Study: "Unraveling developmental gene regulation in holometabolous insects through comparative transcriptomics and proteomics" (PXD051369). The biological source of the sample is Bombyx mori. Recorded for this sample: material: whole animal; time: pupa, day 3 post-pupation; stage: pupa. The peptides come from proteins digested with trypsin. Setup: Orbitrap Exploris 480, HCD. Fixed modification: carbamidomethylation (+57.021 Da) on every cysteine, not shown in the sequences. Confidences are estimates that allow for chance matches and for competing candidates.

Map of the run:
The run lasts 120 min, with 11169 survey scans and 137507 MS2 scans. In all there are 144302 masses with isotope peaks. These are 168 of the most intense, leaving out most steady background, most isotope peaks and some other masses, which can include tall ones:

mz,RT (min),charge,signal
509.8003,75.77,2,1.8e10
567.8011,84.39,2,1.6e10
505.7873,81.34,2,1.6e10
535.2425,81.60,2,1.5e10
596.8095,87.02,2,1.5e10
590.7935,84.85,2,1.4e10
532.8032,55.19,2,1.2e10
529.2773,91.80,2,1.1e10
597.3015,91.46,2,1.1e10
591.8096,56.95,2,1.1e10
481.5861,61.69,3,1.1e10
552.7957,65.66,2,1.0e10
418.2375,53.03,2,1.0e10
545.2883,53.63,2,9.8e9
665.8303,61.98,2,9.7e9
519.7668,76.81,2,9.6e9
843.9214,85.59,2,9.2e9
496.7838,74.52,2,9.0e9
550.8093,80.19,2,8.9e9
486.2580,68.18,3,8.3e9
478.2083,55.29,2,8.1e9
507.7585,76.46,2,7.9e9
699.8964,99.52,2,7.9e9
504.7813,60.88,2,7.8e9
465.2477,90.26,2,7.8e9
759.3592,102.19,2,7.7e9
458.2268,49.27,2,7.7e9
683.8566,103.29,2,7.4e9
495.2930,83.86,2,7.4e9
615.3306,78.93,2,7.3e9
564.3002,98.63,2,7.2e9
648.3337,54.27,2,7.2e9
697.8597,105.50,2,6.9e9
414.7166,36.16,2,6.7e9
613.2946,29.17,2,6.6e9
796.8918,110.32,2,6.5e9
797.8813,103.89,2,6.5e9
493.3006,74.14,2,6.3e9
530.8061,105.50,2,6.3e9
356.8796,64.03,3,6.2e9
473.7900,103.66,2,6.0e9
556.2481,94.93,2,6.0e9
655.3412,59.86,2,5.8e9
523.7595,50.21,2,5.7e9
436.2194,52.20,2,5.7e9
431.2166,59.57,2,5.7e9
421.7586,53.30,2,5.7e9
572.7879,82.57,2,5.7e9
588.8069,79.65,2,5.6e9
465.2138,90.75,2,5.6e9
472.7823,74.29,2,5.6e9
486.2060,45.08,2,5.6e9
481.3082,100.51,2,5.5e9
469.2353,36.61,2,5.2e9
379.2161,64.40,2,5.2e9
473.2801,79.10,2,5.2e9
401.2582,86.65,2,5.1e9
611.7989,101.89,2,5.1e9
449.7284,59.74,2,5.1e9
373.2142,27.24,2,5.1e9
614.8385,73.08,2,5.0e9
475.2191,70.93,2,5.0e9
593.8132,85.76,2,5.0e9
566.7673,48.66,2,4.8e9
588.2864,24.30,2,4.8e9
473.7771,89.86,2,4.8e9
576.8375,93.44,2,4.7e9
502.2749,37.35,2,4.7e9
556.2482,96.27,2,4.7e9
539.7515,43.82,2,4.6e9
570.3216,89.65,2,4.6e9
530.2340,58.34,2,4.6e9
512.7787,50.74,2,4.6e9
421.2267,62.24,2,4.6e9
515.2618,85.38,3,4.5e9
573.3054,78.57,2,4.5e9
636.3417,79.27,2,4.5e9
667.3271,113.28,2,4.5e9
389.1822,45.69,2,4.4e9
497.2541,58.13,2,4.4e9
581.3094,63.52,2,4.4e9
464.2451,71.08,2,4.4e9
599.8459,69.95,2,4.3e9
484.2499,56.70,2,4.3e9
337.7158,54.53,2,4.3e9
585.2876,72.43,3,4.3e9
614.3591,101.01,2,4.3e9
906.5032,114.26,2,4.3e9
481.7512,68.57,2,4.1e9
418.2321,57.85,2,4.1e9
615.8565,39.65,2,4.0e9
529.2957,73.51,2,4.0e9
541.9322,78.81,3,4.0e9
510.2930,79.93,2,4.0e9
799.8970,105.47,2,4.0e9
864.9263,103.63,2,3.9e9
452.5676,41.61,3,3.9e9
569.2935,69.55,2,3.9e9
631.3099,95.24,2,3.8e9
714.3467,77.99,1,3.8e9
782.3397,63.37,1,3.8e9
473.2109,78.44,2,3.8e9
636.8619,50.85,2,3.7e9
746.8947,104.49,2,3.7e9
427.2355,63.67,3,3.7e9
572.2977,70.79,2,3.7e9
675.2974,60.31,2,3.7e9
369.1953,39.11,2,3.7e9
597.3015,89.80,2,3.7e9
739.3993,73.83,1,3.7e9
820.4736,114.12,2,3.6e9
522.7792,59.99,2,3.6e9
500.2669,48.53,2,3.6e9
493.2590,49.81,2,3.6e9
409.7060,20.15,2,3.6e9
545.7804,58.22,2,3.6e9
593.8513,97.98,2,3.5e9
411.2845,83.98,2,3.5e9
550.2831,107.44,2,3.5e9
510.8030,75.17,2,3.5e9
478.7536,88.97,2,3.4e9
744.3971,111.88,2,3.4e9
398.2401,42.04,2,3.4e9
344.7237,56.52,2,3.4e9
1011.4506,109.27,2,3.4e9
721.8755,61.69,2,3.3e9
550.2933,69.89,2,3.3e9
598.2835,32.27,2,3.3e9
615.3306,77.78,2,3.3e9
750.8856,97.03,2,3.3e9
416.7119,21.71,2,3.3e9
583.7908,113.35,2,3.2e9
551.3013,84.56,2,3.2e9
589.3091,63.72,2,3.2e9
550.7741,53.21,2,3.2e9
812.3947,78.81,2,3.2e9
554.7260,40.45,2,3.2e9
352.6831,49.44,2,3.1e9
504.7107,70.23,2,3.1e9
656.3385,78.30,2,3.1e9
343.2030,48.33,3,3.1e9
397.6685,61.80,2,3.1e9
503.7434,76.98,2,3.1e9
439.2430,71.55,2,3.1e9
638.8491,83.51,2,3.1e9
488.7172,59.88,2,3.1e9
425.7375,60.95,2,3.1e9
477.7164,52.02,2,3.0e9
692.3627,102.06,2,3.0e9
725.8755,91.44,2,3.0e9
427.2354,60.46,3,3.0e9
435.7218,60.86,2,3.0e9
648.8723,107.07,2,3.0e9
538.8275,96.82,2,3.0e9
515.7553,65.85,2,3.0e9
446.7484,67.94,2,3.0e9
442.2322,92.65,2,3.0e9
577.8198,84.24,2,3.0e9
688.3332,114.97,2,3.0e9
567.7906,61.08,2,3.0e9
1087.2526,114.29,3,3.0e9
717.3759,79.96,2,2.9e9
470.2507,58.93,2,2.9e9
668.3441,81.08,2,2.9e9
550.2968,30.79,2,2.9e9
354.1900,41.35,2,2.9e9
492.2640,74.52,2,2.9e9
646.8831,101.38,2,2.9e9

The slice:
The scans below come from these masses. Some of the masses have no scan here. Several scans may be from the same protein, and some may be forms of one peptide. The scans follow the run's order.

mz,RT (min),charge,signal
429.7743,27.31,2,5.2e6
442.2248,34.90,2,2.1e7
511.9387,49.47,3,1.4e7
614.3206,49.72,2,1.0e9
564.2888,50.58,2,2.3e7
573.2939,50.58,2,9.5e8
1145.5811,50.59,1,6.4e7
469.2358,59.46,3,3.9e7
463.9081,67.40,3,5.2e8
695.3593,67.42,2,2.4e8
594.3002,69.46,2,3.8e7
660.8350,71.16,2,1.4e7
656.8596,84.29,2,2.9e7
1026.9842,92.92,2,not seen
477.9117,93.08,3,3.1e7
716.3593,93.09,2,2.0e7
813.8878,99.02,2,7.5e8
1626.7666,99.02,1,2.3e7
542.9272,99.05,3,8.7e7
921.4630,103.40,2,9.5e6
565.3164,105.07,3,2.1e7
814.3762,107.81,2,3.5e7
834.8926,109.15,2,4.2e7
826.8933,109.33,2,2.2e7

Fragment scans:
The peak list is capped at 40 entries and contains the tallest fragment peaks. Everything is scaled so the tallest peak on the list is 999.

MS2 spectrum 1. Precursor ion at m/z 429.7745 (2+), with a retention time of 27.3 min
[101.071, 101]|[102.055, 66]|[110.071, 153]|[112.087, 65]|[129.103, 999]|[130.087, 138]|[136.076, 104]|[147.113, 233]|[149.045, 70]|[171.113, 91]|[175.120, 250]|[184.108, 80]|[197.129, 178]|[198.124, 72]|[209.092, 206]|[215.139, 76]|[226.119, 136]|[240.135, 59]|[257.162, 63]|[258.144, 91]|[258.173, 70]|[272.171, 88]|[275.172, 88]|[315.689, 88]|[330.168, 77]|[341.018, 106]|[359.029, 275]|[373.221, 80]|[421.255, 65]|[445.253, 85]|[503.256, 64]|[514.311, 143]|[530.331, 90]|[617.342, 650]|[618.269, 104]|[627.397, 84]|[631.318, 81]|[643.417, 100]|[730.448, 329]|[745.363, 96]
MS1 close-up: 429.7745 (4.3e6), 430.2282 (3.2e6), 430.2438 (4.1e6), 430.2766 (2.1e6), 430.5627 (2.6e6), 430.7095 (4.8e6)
Explained peaks:
y1 +K: 147.113
y2 +Q: 275.172
y5 +VGV: 530.331
y6 +L: 643.417
y7 +S: 730.448
y1-H2O: 129.103
y1-NH3: 130.087
y2-H2O: 257.162
y2-NH3: 258.144
b2-H2O: 198.124
imm. Q: 101.071
Hits:
  KSLVGVQK (95%)
From: Actin-depolymerizing factor 1 (100101180, Q1HPP5)

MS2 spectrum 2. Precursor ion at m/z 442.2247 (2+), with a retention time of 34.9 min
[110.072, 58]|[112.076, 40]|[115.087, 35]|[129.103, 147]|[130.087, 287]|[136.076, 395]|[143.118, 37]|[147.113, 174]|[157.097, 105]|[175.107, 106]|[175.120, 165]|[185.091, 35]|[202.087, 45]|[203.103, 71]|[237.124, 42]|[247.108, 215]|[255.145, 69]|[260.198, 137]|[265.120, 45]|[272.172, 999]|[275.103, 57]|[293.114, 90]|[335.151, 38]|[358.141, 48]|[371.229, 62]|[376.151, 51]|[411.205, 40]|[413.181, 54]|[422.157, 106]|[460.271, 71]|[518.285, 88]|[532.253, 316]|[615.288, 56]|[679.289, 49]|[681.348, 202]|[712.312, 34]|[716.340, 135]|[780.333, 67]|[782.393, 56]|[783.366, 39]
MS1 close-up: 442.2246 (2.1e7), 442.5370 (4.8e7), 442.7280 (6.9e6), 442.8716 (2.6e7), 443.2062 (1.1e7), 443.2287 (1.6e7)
Explained peaks:
y1 +K: 147.113
y2 +I: 260.198
y4 +EE: 518.285
y5 +Y: 681.348
y6 +T: 782.393
b2 +TT: 203.103
y1-H2O: 129.103
y1-NH3: 130.087
y3-H2O: 371.229
b2-H2O: 185.091
a2: 175.107
int. YEE: 422.157
imm. Y: 136.076
Hits:
  TTYEEIK (99%)
From: Actin-depolymerizing factor 1 (100101180, Q1HPP5)

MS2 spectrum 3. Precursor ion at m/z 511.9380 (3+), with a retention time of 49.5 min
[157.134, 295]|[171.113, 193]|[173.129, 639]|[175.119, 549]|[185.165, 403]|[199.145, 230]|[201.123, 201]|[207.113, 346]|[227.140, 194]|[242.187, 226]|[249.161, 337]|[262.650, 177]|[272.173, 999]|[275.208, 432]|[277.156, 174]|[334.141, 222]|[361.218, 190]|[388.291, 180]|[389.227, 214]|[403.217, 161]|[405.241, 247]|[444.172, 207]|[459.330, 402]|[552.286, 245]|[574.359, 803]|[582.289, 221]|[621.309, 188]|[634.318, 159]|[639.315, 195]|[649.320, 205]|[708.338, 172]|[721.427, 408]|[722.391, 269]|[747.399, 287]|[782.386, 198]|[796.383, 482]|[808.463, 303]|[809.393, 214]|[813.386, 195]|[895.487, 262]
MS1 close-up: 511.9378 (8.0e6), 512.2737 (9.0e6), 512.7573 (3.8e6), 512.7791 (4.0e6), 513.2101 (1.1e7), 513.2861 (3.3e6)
Explained peaks:
y2 +KK: 275.208
y3 +L: 388.291
y4 +A: 459.330
y5 +D: 574.359
y6 +F: 721.427
y6++: 361.218
y7 +S: 808.463
y8 +S: 895.487
b3 +KM(ox)L: 389.227
b4 +Y: 552.286
b5 +S: 639.315
b7 +SS: 813.386
b5-H2O: 621.309
b6-H2O: 708.338
int. FDA: 334.141
Hits:
  KM(ox)LYSSSFDALKK (99%)
From: Actin-depolymerizing factor 1 (100101180, Q1HPP5)

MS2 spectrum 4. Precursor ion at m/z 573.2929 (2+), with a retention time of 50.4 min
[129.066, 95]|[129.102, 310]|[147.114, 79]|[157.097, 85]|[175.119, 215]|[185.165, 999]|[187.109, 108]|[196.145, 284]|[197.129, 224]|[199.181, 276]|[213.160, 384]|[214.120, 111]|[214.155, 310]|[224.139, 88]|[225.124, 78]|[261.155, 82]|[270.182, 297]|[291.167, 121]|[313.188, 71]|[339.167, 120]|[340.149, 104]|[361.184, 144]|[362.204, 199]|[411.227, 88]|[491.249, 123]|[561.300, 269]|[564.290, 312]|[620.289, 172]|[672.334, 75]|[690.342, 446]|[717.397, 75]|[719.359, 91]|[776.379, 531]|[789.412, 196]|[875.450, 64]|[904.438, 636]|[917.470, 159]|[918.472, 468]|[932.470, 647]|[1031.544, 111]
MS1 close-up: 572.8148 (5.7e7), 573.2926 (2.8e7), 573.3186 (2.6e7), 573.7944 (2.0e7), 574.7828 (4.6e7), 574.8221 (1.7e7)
Explained peaks:
y1 +R: 175.119
y3 +GE: 361.184
y5 +TV: 561.300
y6 +E: 690.342
y7 +V: 789.412
y8 +D: 904.438
y6-H2O: 672.334
b2-H2O: 224.139
b2-NH3: 225.124
b3-H2O: 339.167
b3-NH3: 340.149
a2: 214.155
precursor-H2O++: 564.290
Hits:
  QIDVETVGER (99%)
From: Actin-depolymerizing factor 1 (100101180, Q1HPP5)
Probably mixed in: LVGVGVEEAGSK/2 at m/z 572.81, with y1 147.114, b2 213.160, b3 270.182, y3 291.167, y4 362.204, y5 491.249, y6 620.289, y7 719.359, y8 776.379, y9 875.450, y10 932.470, y11 1031.544

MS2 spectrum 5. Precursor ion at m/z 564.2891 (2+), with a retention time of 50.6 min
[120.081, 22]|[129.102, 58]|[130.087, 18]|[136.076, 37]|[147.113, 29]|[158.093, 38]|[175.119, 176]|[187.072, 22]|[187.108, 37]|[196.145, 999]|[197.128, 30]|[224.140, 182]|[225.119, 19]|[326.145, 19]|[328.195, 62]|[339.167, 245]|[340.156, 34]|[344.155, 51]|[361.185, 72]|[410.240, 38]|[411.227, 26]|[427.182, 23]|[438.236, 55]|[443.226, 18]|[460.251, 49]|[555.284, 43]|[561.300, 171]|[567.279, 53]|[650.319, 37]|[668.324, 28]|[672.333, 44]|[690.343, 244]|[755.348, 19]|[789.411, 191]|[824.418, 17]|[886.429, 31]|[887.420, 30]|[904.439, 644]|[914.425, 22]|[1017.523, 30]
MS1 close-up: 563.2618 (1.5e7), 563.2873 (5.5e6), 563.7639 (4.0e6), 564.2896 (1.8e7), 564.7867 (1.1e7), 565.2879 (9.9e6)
Explained peaks: no assignments
Hits: not identified

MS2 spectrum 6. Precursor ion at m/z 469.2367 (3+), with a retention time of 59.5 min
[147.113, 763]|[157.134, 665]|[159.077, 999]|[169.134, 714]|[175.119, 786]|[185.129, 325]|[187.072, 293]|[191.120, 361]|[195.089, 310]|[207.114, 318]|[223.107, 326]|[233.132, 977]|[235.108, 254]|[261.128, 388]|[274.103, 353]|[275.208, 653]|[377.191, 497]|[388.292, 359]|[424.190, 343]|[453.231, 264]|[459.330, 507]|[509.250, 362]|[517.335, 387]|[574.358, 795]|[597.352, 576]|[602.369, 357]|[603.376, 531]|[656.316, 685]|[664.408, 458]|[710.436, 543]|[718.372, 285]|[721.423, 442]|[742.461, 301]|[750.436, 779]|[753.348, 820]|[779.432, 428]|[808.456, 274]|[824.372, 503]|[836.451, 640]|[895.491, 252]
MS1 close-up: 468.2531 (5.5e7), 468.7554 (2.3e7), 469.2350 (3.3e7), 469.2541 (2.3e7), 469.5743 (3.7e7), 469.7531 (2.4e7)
Against scan 3, the neutral mass is about 128.10 Da lighter. Shared peaks include that scan's y2, y3, y4, y5, y6, y7 and y8. Moved by the same mass: that scan's b3 to 261.128 (b2 here), b4 to 424.190 (b3 here).
Explained peaks:
y1 +K: 147.113
y2 +K: 275.208
y3 +L: 388.292
y4 +A: 459.330
y5 +D: 574.358
y6 +F: 721.423
y7 +S: 808.456
y8 +S: 895.491
b2 +M(ox)L: 261.128
b3 +Y: 424.190
a2: 233.132
Hits:
  M(ox)LYSSSFDALKK (90%)
From: Actin-depolymerizing factor 1 (100101180, Q1HPP5)

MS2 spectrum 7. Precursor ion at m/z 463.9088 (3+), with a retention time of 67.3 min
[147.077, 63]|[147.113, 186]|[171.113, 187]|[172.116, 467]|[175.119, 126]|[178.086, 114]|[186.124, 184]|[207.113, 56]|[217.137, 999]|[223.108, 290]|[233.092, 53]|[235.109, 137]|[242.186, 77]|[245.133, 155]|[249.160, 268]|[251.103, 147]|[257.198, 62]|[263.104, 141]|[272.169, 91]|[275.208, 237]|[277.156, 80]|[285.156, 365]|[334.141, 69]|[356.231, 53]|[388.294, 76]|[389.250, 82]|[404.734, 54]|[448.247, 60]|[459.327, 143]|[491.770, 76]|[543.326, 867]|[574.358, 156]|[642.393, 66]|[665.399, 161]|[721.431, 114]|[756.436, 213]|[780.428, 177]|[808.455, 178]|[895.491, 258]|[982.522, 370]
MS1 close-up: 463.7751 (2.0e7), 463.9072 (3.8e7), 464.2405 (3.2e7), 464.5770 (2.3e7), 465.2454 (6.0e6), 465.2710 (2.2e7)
Against scan 6, the neutral mass is about 15.98 Da lighter. The peaks in common include that scan's y1, y2, y3, y4, y5, y6, y7 and y8.
Explained peaks:
y1 +K: 147.113
y2 +K: 275.208
y3 +L: 388.294
y4 +A: 459.327
y5 +D: 574.358
y6 +F: 721.431
y7 +S: 808.455
y7++: 404.734
y8 +S: 895.491
y8++: 448.247
y9 +S: 982.522
y9++: 491.770
b2 +ML: 245.133
y2-H2O: 257.198
a2: 217.137
int. FDA: 334.141
Hits:
  MLYSSSFDALKK (99%)
From: Actin-depolymerizing factor 1 (100101180, Q1HPP5)

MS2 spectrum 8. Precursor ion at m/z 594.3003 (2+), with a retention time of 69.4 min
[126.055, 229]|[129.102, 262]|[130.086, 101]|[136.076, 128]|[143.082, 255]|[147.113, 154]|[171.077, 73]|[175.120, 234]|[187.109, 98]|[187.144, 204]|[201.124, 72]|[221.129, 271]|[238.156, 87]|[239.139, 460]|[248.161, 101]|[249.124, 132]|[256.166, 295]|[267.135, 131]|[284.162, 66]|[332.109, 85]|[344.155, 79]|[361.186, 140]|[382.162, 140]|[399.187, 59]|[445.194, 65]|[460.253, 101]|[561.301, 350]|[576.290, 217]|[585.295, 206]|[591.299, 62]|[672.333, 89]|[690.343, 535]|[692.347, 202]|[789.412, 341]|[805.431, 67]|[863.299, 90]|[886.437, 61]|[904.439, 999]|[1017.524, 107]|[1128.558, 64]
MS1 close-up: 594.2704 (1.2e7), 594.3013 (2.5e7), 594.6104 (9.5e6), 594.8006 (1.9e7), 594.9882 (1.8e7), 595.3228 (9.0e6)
Relative to scan 4, this peptide measures about 42.01 Da heavier. Shared peaks include scan 4's y1, y3, y5, y6, y7 and y8.
Explained peaks:
y1 +R: 175.120
y3 +GE: 361.186
y4 +V: 460.253
y5 +T: 561.301
y6 +E: 690.343
y7 +V: 789.412
y8 +D: 904.439
y9 +I: 1017.524
b1 +(ac)-Q: 171.077
b2 +I: 284.162
b3 +D: 399.187
y3-NH3: 344.155
y6-H2O: 672.333
y8-H2O: 886.437
b2-NH3: 267.135
b3-NH3: 382.162
a1: 143.082
a2: 256.166
precursor-H2O++: 585.295
int. TV: 201.124
int. DVET: 445.194
Hits:
  (ac)-QIDVETVGER (85%)
From: Actin-depolymerizing factor 1 (100101180, Q1HPP5)

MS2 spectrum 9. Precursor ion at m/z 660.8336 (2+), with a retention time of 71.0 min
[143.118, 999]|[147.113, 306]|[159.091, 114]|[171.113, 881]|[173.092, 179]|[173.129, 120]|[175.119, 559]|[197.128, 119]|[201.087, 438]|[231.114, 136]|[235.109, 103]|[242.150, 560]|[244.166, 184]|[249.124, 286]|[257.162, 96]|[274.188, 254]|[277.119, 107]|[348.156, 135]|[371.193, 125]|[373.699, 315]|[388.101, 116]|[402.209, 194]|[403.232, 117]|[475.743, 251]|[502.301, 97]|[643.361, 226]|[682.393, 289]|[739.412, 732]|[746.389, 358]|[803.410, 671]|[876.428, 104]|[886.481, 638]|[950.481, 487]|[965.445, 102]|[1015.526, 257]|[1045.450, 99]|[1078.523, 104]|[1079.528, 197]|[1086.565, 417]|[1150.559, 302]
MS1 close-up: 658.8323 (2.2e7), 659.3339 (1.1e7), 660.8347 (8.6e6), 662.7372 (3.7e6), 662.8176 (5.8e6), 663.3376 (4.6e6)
Explained peaks:
y1 +R: 175.119
y2 +V: 274.188
y3 +E: 403.232
y4 +V: 502.301
y6 +PM(ox): 746.389
y6++: 373.699
y7 +G: 803.410
y7++: 402.209
y8 +F: 950.481
y8++: 475.743
y9 +E: 1079.528
y10 +A: 1150.559
b2 +AV: 171.113
b3 +A: 242.150
b4 +E: 371.193
y2-NH3: 257.162
y6-CH4SO: 682.393
y7-CH4SO: 739.412
y8-CH4SO: 886.481
y9-CH4SO: 1015.526
y10-CH4SO: 1086.565
a2: 143.118
int. AE-CO: 173.092
int. AE: 201.087
int. EF-CO: 249.124
int. EF: 277.119
int. AEF: 348.156
Hits:
  AVAEFGPM(ox)VEVR (99%)
From: Uncharacterized protein (A0A8R1WJM9)

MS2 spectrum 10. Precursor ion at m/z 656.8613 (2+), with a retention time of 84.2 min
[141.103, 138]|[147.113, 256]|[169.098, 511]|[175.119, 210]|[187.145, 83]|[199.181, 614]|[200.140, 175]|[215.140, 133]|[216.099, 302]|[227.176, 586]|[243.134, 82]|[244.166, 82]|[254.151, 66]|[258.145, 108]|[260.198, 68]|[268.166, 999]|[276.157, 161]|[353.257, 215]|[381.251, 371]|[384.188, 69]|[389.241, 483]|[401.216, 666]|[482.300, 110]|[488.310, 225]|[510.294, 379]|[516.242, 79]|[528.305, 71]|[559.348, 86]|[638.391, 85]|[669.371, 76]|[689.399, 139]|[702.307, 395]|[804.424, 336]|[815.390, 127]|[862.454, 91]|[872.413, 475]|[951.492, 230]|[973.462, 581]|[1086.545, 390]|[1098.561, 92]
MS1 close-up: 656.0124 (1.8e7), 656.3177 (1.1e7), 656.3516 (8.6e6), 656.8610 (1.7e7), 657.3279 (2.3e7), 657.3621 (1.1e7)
Explained peaks:
y1 +R: 175.119
y3 +PE: 401.216
y4 +D: 516.242
y6 +GE: 702.307
y7 +L: 815.390
y8 +G: 872.413
y9 +T: 973.462
y10 +L: 1086.545
b2 +LL: 227.176
y3-NH3: 384.188
a2: 199.181
int. LT-CO: 187.145
int. LT: 215.140
Hits:
  LLLTGLGEDPER (99%)
From: GTP cyclohydrolase 1 (GTPCHI b, B7XAK4)

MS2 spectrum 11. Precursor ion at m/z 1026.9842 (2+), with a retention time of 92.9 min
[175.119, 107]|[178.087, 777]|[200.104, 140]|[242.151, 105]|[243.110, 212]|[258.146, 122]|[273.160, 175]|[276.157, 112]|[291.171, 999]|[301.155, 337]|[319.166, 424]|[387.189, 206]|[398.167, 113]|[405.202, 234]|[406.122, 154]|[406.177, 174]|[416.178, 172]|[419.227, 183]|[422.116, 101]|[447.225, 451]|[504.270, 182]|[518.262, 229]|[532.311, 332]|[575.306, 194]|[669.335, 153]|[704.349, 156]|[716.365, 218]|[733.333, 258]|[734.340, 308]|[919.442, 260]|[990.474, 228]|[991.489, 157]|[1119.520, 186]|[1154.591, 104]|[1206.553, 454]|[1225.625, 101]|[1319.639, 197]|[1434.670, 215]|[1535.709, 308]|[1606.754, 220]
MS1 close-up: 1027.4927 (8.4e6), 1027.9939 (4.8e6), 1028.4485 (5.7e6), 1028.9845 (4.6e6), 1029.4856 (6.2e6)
Explained peaks:
y2 +EK: 276.157
y3 +E: 405.202
y4 +V: 504.270
y5 +A: 575.306
y6 +E: 704.349
y8 +SQ: 919.442
y9 +A: 990.474
y10 +E: 1119.520
y11 +S: 1206.553
y12 +L: 1319.639
y13 +D: 1434.670
y14 +T: 1535.709
y15 +A: 1606.754
b2 +(ac)-YI: 319.166
b3 +Q: 447.225
b4 +A: 518.262
b6 +TD: 734.340
y2-H2O: 258.146
y3-H2O: 387.189
b2-H2O: 301.155
a1: 178.087
a2: 291.171
a3: 419.227
int. QA: 200.104
int. IQ: 242.151
int. QATD: 416.178
Hits:
  (ac)-YIQATDLSEASQEAVEEK (85%)
From: Actin-depolymerizing factor 1 (100101180, Q1HPP5)

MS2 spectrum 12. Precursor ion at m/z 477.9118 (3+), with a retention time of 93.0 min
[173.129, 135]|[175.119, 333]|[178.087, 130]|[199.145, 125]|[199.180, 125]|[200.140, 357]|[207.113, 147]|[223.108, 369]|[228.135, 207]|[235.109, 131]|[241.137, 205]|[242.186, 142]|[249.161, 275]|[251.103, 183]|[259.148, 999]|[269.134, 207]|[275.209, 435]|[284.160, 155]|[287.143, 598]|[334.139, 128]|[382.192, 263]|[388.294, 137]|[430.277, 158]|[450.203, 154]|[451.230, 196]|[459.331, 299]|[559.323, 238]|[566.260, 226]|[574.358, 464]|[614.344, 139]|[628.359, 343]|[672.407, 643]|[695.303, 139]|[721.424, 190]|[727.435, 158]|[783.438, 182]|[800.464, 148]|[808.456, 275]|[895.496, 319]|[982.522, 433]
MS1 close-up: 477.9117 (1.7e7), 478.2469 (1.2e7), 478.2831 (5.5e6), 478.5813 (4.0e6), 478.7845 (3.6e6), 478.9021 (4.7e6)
Against scan 6, this peptide measures about 26.03 Da heavier. The peaks in common include scan 6's y2, y3, y4, y5, y6, y7 and y8.
Explained peaks:
y2 +KK: 275.209
y3 +L: 388.294
y4 +A: 459.331
y5 +D: 574.358
y6 +F: 721.424
y7 +S: 808.456
y8 +S: 895.496
y9 +S: 982.522
b2 +(+26)-M(ox)L: 287.143
b3 +Y: 450.203
b2-H2O: 269.134
a2: 259.148
int. SF-CO: 207.113
int. YS-CO: 223.108
int. SF: 235.109
int. LK: 242.186
int. YS: 251.103
int. FDA: 334.139
Hits:
  (+26)-M(ox)LYSSSFDALKK (85%)
From: Actin-depolymerizing factor 1 (100101180, Q1HPP5)

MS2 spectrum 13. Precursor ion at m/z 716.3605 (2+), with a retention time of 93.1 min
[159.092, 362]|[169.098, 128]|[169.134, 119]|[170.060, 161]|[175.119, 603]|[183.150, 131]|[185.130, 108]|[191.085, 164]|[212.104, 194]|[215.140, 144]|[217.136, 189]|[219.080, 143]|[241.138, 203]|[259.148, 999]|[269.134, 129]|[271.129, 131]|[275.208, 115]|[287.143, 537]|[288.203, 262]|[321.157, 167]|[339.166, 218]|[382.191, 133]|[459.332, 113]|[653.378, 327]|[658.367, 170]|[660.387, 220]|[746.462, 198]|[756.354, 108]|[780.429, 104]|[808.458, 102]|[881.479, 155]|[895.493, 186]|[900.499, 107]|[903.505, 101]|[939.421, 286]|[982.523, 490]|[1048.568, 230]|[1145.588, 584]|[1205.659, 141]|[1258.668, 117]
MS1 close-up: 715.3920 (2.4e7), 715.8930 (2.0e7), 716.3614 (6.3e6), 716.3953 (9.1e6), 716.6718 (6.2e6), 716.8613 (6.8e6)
Against scan 7, this peptide measures about 42.00 Da heavier. The peaks in common include that scan's y2, y4, y7, y8 and y9. Shifted by that mass: that scan's b2 to 287.143.
Explained peaks:
y2 +KK: 275.208
y4 +AL: 459.332
y7 +SFD: 808.458
y8 +S: 895.493
y9 +S: 982.523
y10 +Y: 1145.588
y11 +L: 1258.668
b2 +(ac)-ML: 287.143
b2-H2O: 269.134
a2: 259.148
Hits:
  (ac)-MLYSSSFDALKK (75%)
From: Actin-depolymerizing factor 1 (100101180, Q1HPP5), if the peptide is right

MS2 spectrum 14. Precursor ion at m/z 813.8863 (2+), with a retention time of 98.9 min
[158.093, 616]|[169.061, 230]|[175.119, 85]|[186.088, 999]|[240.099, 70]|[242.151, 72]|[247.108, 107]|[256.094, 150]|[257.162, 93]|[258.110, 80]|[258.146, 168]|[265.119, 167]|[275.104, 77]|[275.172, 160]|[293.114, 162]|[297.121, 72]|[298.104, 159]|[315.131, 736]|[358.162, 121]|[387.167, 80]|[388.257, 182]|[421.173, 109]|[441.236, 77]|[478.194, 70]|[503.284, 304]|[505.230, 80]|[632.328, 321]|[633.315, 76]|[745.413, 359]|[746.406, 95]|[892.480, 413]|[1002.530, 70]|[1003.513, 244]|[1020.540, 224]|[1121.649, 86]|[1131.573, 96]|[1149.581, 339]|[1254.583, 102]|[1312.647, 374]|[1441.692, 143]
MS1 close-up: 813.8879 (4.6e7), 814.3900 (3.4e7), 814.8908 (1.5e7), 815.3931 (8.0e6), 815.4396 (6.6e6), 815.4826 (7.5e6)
Explained peaks:
y2 +QK: 275.172
y3 +L: 388.257
y4 +D: 503.284
y5 +E: 632.328
y6 +L: 745.413
y7 +F: 892.480
y8 +Q: 1020.540
y9 +E: 1149.581
y10 +Y: 1312.647
y11 +E: 1441.692
b2 +NA: 186.088
b3 +E: 315.131
b4 +Y: 478.194
y2-H2O: 257.162
y2-NH3: 258.146
y8-H2O: 1002.530
y8-NH3: 1003.513
y9-H2O: 1131.573
b2-NH3: 169.061
b3-H2O: 297.121
b3-NH3: 298.104
a2: 158.093
int. EQ-H2O: 240.099
int. LQ: 242.151
int. EQ: 258.110
int. EY-CO: 265.119
int. EY-H2O: 275.104
int. EY: 293.114
int. LED: 358.162
int. YEQ: 421.173
int. FLED: 505.230
Hits:
  NAEYEQFLEDLQK (99%)
From: Actin-depolymerizing factor 1 (100101180, Q1HPP5)

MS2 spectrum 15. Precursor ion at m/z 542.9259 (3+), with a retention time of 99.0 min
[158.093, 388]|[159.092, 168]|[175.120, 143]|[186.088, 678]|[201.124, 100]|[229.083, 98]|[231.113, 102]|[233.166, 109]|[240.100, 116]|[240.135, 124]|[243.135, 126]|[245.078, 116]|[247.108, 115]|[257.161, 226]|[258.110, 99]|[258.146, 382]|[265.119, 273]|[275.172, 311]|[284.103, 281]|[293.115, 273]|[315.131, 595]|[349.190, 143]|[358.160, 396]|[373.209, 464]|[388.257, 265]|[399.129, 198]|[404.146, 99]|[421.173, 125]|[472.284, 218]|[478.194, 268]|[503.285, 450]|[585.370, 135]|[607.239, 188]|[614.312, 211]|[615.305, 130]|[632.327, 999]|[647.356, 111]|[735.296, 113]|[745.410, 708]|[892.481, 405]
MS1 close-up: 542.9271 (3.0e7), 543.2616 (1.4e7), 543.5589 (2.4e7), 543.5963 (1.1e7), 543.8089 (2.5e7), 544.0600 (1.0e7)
The same neutral mass as scan 14, at another charge and at about the same time. The peaks in common include scan 14's b3, b4, y2, y3, y4, y5, y6 and y7.
Explained peaks:
y2 +QK: 275.172
y3 +L: 388.257
y4 +D: 503.285
y5 +E: 632.327
y6 +L: 745.410
y6++: 373.209
y7 +F: 892.481
b2 +NA: 186.088
b3 +E: 315.131
b4 +Y: 478.194
b5 +E: 607.239
b6 +Q: 735.296
y2-H2O: 257.161
y2-NH3: 258.146
y5-H2O: 614.312
y5-NH3: 615.305
a2: 158.093
int. EQ-H2O: 240.100
int. LE: 243.135
int. ED: 245.078
int. EQ: 258.110
int. EY-CO: 265.119
int. EY: 293.115
int. LED: 358.160
int. YEQ: 421.173
Hits:
  NAEYEQFLEDLQK (99%)
From: Actin-depolymerizing factor 1 (100101180, Q1HPP5)

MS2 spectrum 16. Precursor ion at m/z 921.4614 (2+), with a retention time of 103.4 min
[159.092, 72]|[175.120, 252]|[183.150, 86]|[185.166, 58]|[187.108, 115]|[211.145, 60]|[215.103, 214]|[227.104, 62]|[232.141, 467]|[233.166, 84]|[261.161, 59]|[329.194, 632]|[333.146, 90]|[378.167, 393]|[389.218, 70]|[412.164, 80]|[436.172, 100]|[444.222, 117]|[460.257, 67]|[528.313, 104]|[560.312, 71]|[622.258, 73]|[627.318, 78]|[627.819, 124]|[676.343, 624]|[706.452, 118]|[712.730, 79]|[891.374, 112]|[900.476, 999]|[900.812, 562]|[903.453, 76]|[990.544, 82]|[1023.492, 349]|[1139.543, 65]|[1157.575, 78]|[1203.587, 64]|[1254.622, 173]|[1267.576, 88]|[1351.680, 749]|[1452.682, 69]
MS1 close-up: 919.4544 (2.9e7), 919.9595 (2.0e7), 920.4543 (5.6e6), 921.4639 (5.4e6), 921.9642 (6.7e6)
Explained peaks:
y1 +R: 175.120
y2 +G: 232.141
y3 +P: 329.194
y4 +D: 444.222
y11: 1157.575
y12 +P: 1254.622
y12++: 627.819
y13 +P: 1351.680
y13++: 676.343
b2 +DV: 215.103
b3 +Y: 378.167
a2: 187.108
int. LP-CO: 183.150
int. LP: 211.145
imm. W: 159.092
Hits:
  DVYLPPGTWLAQGDPGR (99%)
From: Uncharacterized protein (A0A8R1WJM9)

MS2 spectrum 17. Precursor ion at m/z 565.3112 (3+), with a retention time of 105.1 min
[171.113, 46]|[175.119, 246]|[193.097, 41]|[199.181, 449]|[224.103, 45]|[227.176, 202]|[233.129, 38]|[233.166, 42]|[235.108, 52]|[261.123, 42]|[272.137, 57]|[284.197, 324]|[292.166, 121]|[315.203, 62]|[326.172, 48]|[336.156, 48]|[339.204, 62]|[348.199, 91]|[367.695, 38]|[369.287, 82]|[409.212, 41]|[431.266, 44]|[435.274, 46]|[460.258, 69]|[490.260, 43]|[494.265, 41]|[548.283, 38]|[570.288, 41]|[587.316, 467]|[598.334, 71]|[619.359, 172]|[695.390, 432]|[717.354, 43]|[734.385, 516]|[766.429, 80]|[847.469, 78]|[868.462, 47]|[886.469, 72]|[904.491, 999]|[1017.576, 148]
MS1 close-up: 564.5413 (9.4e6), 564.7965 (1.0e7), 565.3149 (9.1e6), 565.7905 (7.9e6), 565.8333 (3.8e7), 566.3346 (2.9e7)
Explained peaks:
y1 +R: 175.119
y3 +FI: 435.274
y4 +Y: 598.334
y5 +P: 695.390
y5++: 348.199
b2 +KY: 292.166
b4 +PA: 460.258
b8: 886.469
b8-H2O: 868.462
precursor++: 847.469
int. PLD: 326.172
int. PAPLD: 494.265
Hits:
  KYPAPLDTLPYFIR (90%)
From: Uncharacterized protein (A0A8R1WJM9)

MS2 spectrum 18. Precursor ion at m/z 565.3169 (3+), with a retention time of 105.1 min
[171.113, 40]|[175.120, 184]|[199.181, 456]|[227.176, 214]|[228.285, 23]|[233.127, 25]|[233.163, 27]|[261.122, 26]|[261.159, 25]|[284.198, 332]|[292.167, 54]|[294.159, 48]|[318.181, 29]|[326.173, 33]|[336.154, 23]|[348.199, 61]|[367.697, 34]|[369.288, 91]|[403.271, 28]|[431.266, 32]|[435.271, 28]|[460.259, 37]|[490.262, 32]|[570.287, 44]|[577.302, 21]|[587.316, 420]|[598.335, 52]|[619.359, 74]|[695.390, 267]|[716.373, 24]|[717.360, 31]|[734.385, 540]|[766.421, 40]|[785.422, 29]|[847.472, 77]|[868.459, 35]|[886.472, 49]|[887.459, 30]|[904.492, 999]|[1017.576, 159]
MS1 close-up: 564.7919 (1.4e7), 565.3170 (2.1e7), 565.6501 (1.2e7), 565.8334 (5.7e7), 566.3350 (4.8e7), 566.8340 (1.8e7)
The same precursor as scan 17 and at about the same time. Recurring here: that scan's b2, b4, b8, y1, y3, y4, y5 and y5++.
Explained peaks:
y1 +R: 175.120
y3 +FI: 435.271
y4 +Y: 598.335
y5 +P: 695.390
y5++: 348.199
b2 +KY: 292.167
b4 +PA: 460.259
b7 +PLD: 785.422
b8 +T: 886.472
b8-H2O: 868.459
precursor++: 847.472
Hits:
  KYPAPLDTLPYFIR (99%)
From: Uncharacterized protein (A0A8R1WJM9)

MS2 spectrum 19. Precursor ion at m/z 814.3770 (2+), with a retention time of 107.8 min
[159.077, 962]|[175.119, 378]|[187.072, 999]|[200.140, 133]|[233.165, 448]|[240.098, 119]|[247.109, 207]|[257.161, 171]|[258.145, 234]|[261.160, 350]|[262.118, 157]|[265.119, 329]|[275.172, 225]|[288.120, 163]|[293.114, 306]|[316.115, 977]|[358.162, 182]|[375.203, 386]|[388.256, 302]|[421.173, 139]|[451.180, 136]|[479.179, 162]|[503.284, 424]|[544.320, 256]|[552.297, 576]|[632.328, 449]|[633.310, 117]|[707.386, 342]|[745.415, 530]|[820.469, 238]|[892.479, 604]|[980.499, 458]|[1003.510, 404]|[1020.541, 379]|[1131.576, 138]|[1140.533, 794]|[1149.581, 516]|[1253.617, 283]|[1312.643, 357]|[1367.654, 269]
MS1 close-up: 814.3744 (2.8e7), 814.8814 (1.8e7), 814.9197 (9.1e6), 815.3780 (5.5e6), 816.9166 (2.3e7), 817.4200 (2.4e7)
Compared with scan 14, this peptide measures about 0.98 Da heavier. Recurring here: that scan's y3, y4, y5, y6, y7, y8, y9 and y10. Moved by the same mass: scan 14's b2 to 187.072, b3 to 316.115, b4 to 479.179.
Explained peaks:
y2 +QK: 275.172
y3 +L: 388.256
y4 +D: 503.284
y5 +E: 632.328
y6 +L: 745.415
y7 +F: 892.479
y8 +Q: 1020.541
y9 +E: 1149.581
y10 +Y: 1312.643
b2 +N(deam)A: 187.072
b3 +E: 316.115
b4 +Y: 479.179
y2-H2O: 257.161
y2-NH3: 258.145
y8-NH3: 1003.510
y9-H2O: 1131.576
a2: 159.077
a3: 288.120
int. FL-CO: 233.165
int. FL: 261.160
int. EY-CO: 265.119
int. EY: 293.114
int. LED: 358.162
int. YEQ: 421.173
Hits:
  N(deam)AEYEQFLEDLQK (98%)
From: Actin-depolymerizing factor 1 (100101180, Q1HPP5)

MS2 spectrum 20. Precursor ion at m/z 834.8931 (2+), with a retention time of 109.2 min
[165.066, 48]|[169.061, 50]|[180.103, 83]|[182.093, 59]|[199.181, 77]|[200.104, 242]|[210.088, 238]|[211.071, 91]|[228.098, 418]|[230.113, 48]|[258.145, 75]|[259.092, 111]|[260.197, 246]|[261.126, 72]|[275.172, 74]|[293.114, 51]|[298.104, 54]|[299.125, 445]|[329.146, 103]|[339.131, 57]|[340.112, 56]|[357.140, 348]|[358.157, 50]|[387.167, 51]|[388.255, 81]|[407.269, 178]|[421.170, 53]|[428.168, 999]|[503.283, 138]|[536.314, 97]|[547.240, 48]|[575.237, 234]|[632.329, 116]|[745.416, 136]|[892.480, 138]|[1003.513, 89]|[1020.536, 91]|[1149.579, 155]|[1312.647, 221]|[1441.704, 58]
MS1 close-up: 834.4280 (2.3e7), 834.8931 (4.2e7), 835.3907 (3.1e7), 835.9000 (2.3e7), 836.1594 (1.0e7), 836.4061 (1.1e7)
Explained peaks:
y2 +QK: 275.172
y3 +L: 388.255
y4 +D: 503.283
y5 +E: 632.329
y6 +L: 745.416
y7 +F: 892.480
y8 +Q: 1020.536
y9 +E: 1149.579
y10 +Y: 1312.647
y11 +E: 1441.704
b2 +(ac)-NA: 228.098
b3 +E: 357.140
y2-NH3: 258.145
y8-NH3: 1003.513
b2-H2O: 210.088
b2-NH3: 211.071
b3-H2O: 339.131
b3-NH3: 340.112
a2: 200.104
a3: 329.146
int. EY: 293.114
int. YEQ: 421.170
Hits:
  (ac)-NAEYEQFLEDLQK (50%)
From: Actin-depolymerizing factor 1 (100101180, Q1HPP5), if the peptide is right

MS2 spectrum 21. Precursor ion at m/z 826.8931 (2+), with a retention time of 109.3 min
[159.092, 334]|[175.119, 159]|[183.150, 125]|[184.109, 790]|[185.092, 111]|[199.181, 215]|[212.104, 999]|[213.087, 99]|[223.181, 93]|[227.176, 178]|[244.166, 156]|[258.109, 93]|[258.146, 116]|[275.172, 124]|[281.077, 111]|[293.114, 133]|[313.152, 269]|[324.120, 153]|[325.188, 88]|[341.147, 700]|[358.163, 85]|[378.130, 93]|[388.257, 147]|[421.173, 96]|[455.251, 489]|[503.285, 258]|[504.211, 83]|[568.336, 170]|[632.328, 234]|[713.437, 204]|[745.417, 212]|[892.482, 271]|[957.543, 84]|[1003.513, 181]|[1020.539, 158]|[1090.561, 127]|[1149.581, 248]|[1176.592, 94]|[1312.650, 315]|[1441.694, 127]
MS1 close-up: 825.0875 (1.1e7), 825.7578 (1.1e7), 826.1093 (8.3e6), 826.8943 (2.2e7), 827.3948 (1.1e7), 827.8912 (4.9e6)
Against scan 14, this peptide measures about 26.01 Da heavier. Shared peaks include that scan's y4, y5, y6, y7, y8, y9, y10 and y11. Shifted by that mass: scan 14's b2 to 212.104, b3 to 341.147, b4 to 504.211.
Explained peaks:
y2 +QK: 275.172
y3 +L: 388.257
y4 +D: 503.285
y5 +E: 632.328
y6 +L: 745.417
y7 +F: 892.482
y8 +Q: 1020.539
y9 +E: 1149.581
y10 +Y: 1312.650
y11 +E: 1441.694
b2 +(+26)-NA: 212.104
b3 +E: 341.147
b4 +Y: 504.211
y2-NH3: 258.146
y8-NH3: 1003.513
b3-NH3: 324.120
a2: 184.109
a3: 313.152
int. EQ: 258.109
int. EY: 293.114
int. LED: 358.163
int. YEQ: 421.173
Hits:
  (+26)-NAEYEQFLEDLQK (85%)
From: Actin-depolymerizing factor 1 (100101180, Q1HPP5)

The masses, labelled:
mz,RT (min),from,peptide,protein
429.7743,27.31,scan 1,KSLVGVQK,Actin-depolymerizing factor 1 (Q1HPP5)
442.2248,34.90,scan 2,TTYEEIK,Actin-depolymerizing factor 1 (Q1HPP5)
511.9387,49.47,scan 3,KM(ox)LYSSSFDALKK,Actin-depolymerizing factor 1 (Q1HPP5)
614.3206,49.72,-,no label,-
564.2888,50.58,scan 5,no label,-
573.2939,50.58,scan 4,QIDVETVGER,Actin-depolymerizing factor 1 (Q1HPP5)
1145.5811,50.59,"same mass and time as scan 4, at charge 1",QIDVETVGER,Actin-depolymerizing factor 1 (Q1HPP5)
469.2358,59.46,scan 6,M(ox)LYSSSFDALKK,Actin-depolymerizing factor 1 (Q1HPP5)
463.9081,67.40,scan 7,MLYSSSFDALKK,Actin-depolymerizing factor 1 (Q1HPP5)
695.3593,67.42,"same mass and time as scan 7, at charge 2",MLYSSSFDALKK,Actin-depolymerizing factor 1 (Q1HPP5)
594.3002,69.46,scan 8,(ac)-QIDVETVGER,Actin-depolymerizing factor 1 (Q1HPP5)
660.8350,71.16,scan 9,AVAEFGPM(ox)VEVR,Uncharacterized protein (A0A8R1WJM9)
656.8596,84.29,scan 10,LLLTGLGEDPER,GTPCHI b
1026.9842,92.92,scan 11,(ac)-YIQATDLSEASQEAVEEK,Actin-depolymerizing factor 1 (Q1HPP5)
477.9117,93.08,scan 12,(+26)-M(ox)LYSSSFDALKK,Actin-depolymerizing factor 1 (Q1HPP5)
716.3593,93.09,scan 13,(ac)-MLYSSSFDALKK (uncertain),"Actin-depolymerizing factor 1 (Q1HPP5), if the peptide is right"
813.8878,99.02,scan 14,NAEYEQFLEDLQK,Actin-depolymerizing factor 1 (Q1HPP5)
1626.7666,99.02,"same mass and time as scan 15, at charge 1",NAEYEQFLEDLQK,Actin-depolymerizing factor 1 (Q1HPP5)
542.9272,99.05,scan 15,NAEYEQFLEDLQK,Actin-depolymerizing factor 1 (Q1HPP5)
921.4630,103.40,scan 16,DVYLPPGTWLAQGDPGR,Uncharacterized protein (A0A8R1WJM9)
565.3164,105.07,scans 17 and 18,KYPAPLDTLPYFIR,Uncharacterized protein (A0A8R1WJM9)
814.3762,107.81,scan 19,N(deam)AEYEQFLEDLQK,Actin-depolymerizing factor 1 (Q1HPP5)
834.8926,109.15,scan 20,(ac)-NAEYEQFLEDLQK (only a guess),"Actin-depolymerizing factor 1 (Q1HPP5), if the peptide is right"
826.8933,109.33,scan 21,(+26)-NAEYEQFLEDLQK,Actin-depolymerizing factor 1 (Q1HPP5)

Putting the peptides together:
- Scans 1, 2, 3, 4, 6, 7, 8, 11, 12, 14, 15, 19 and 21: 7 peptides of Actin-depolymerizing factor 1 (100101180, Q1HPP5). These scans cover residues 13-19, 36-58 and 104-141 of its 148 residues. Scans 13 and 20 may belong here too.
- Scans 9, 16, 17 and 18: 3 peptides of Uncharacterized protein (A0A8R1WJM9). These scans cover residues 424-435, 598-614 and 624-637 of its 638 residues.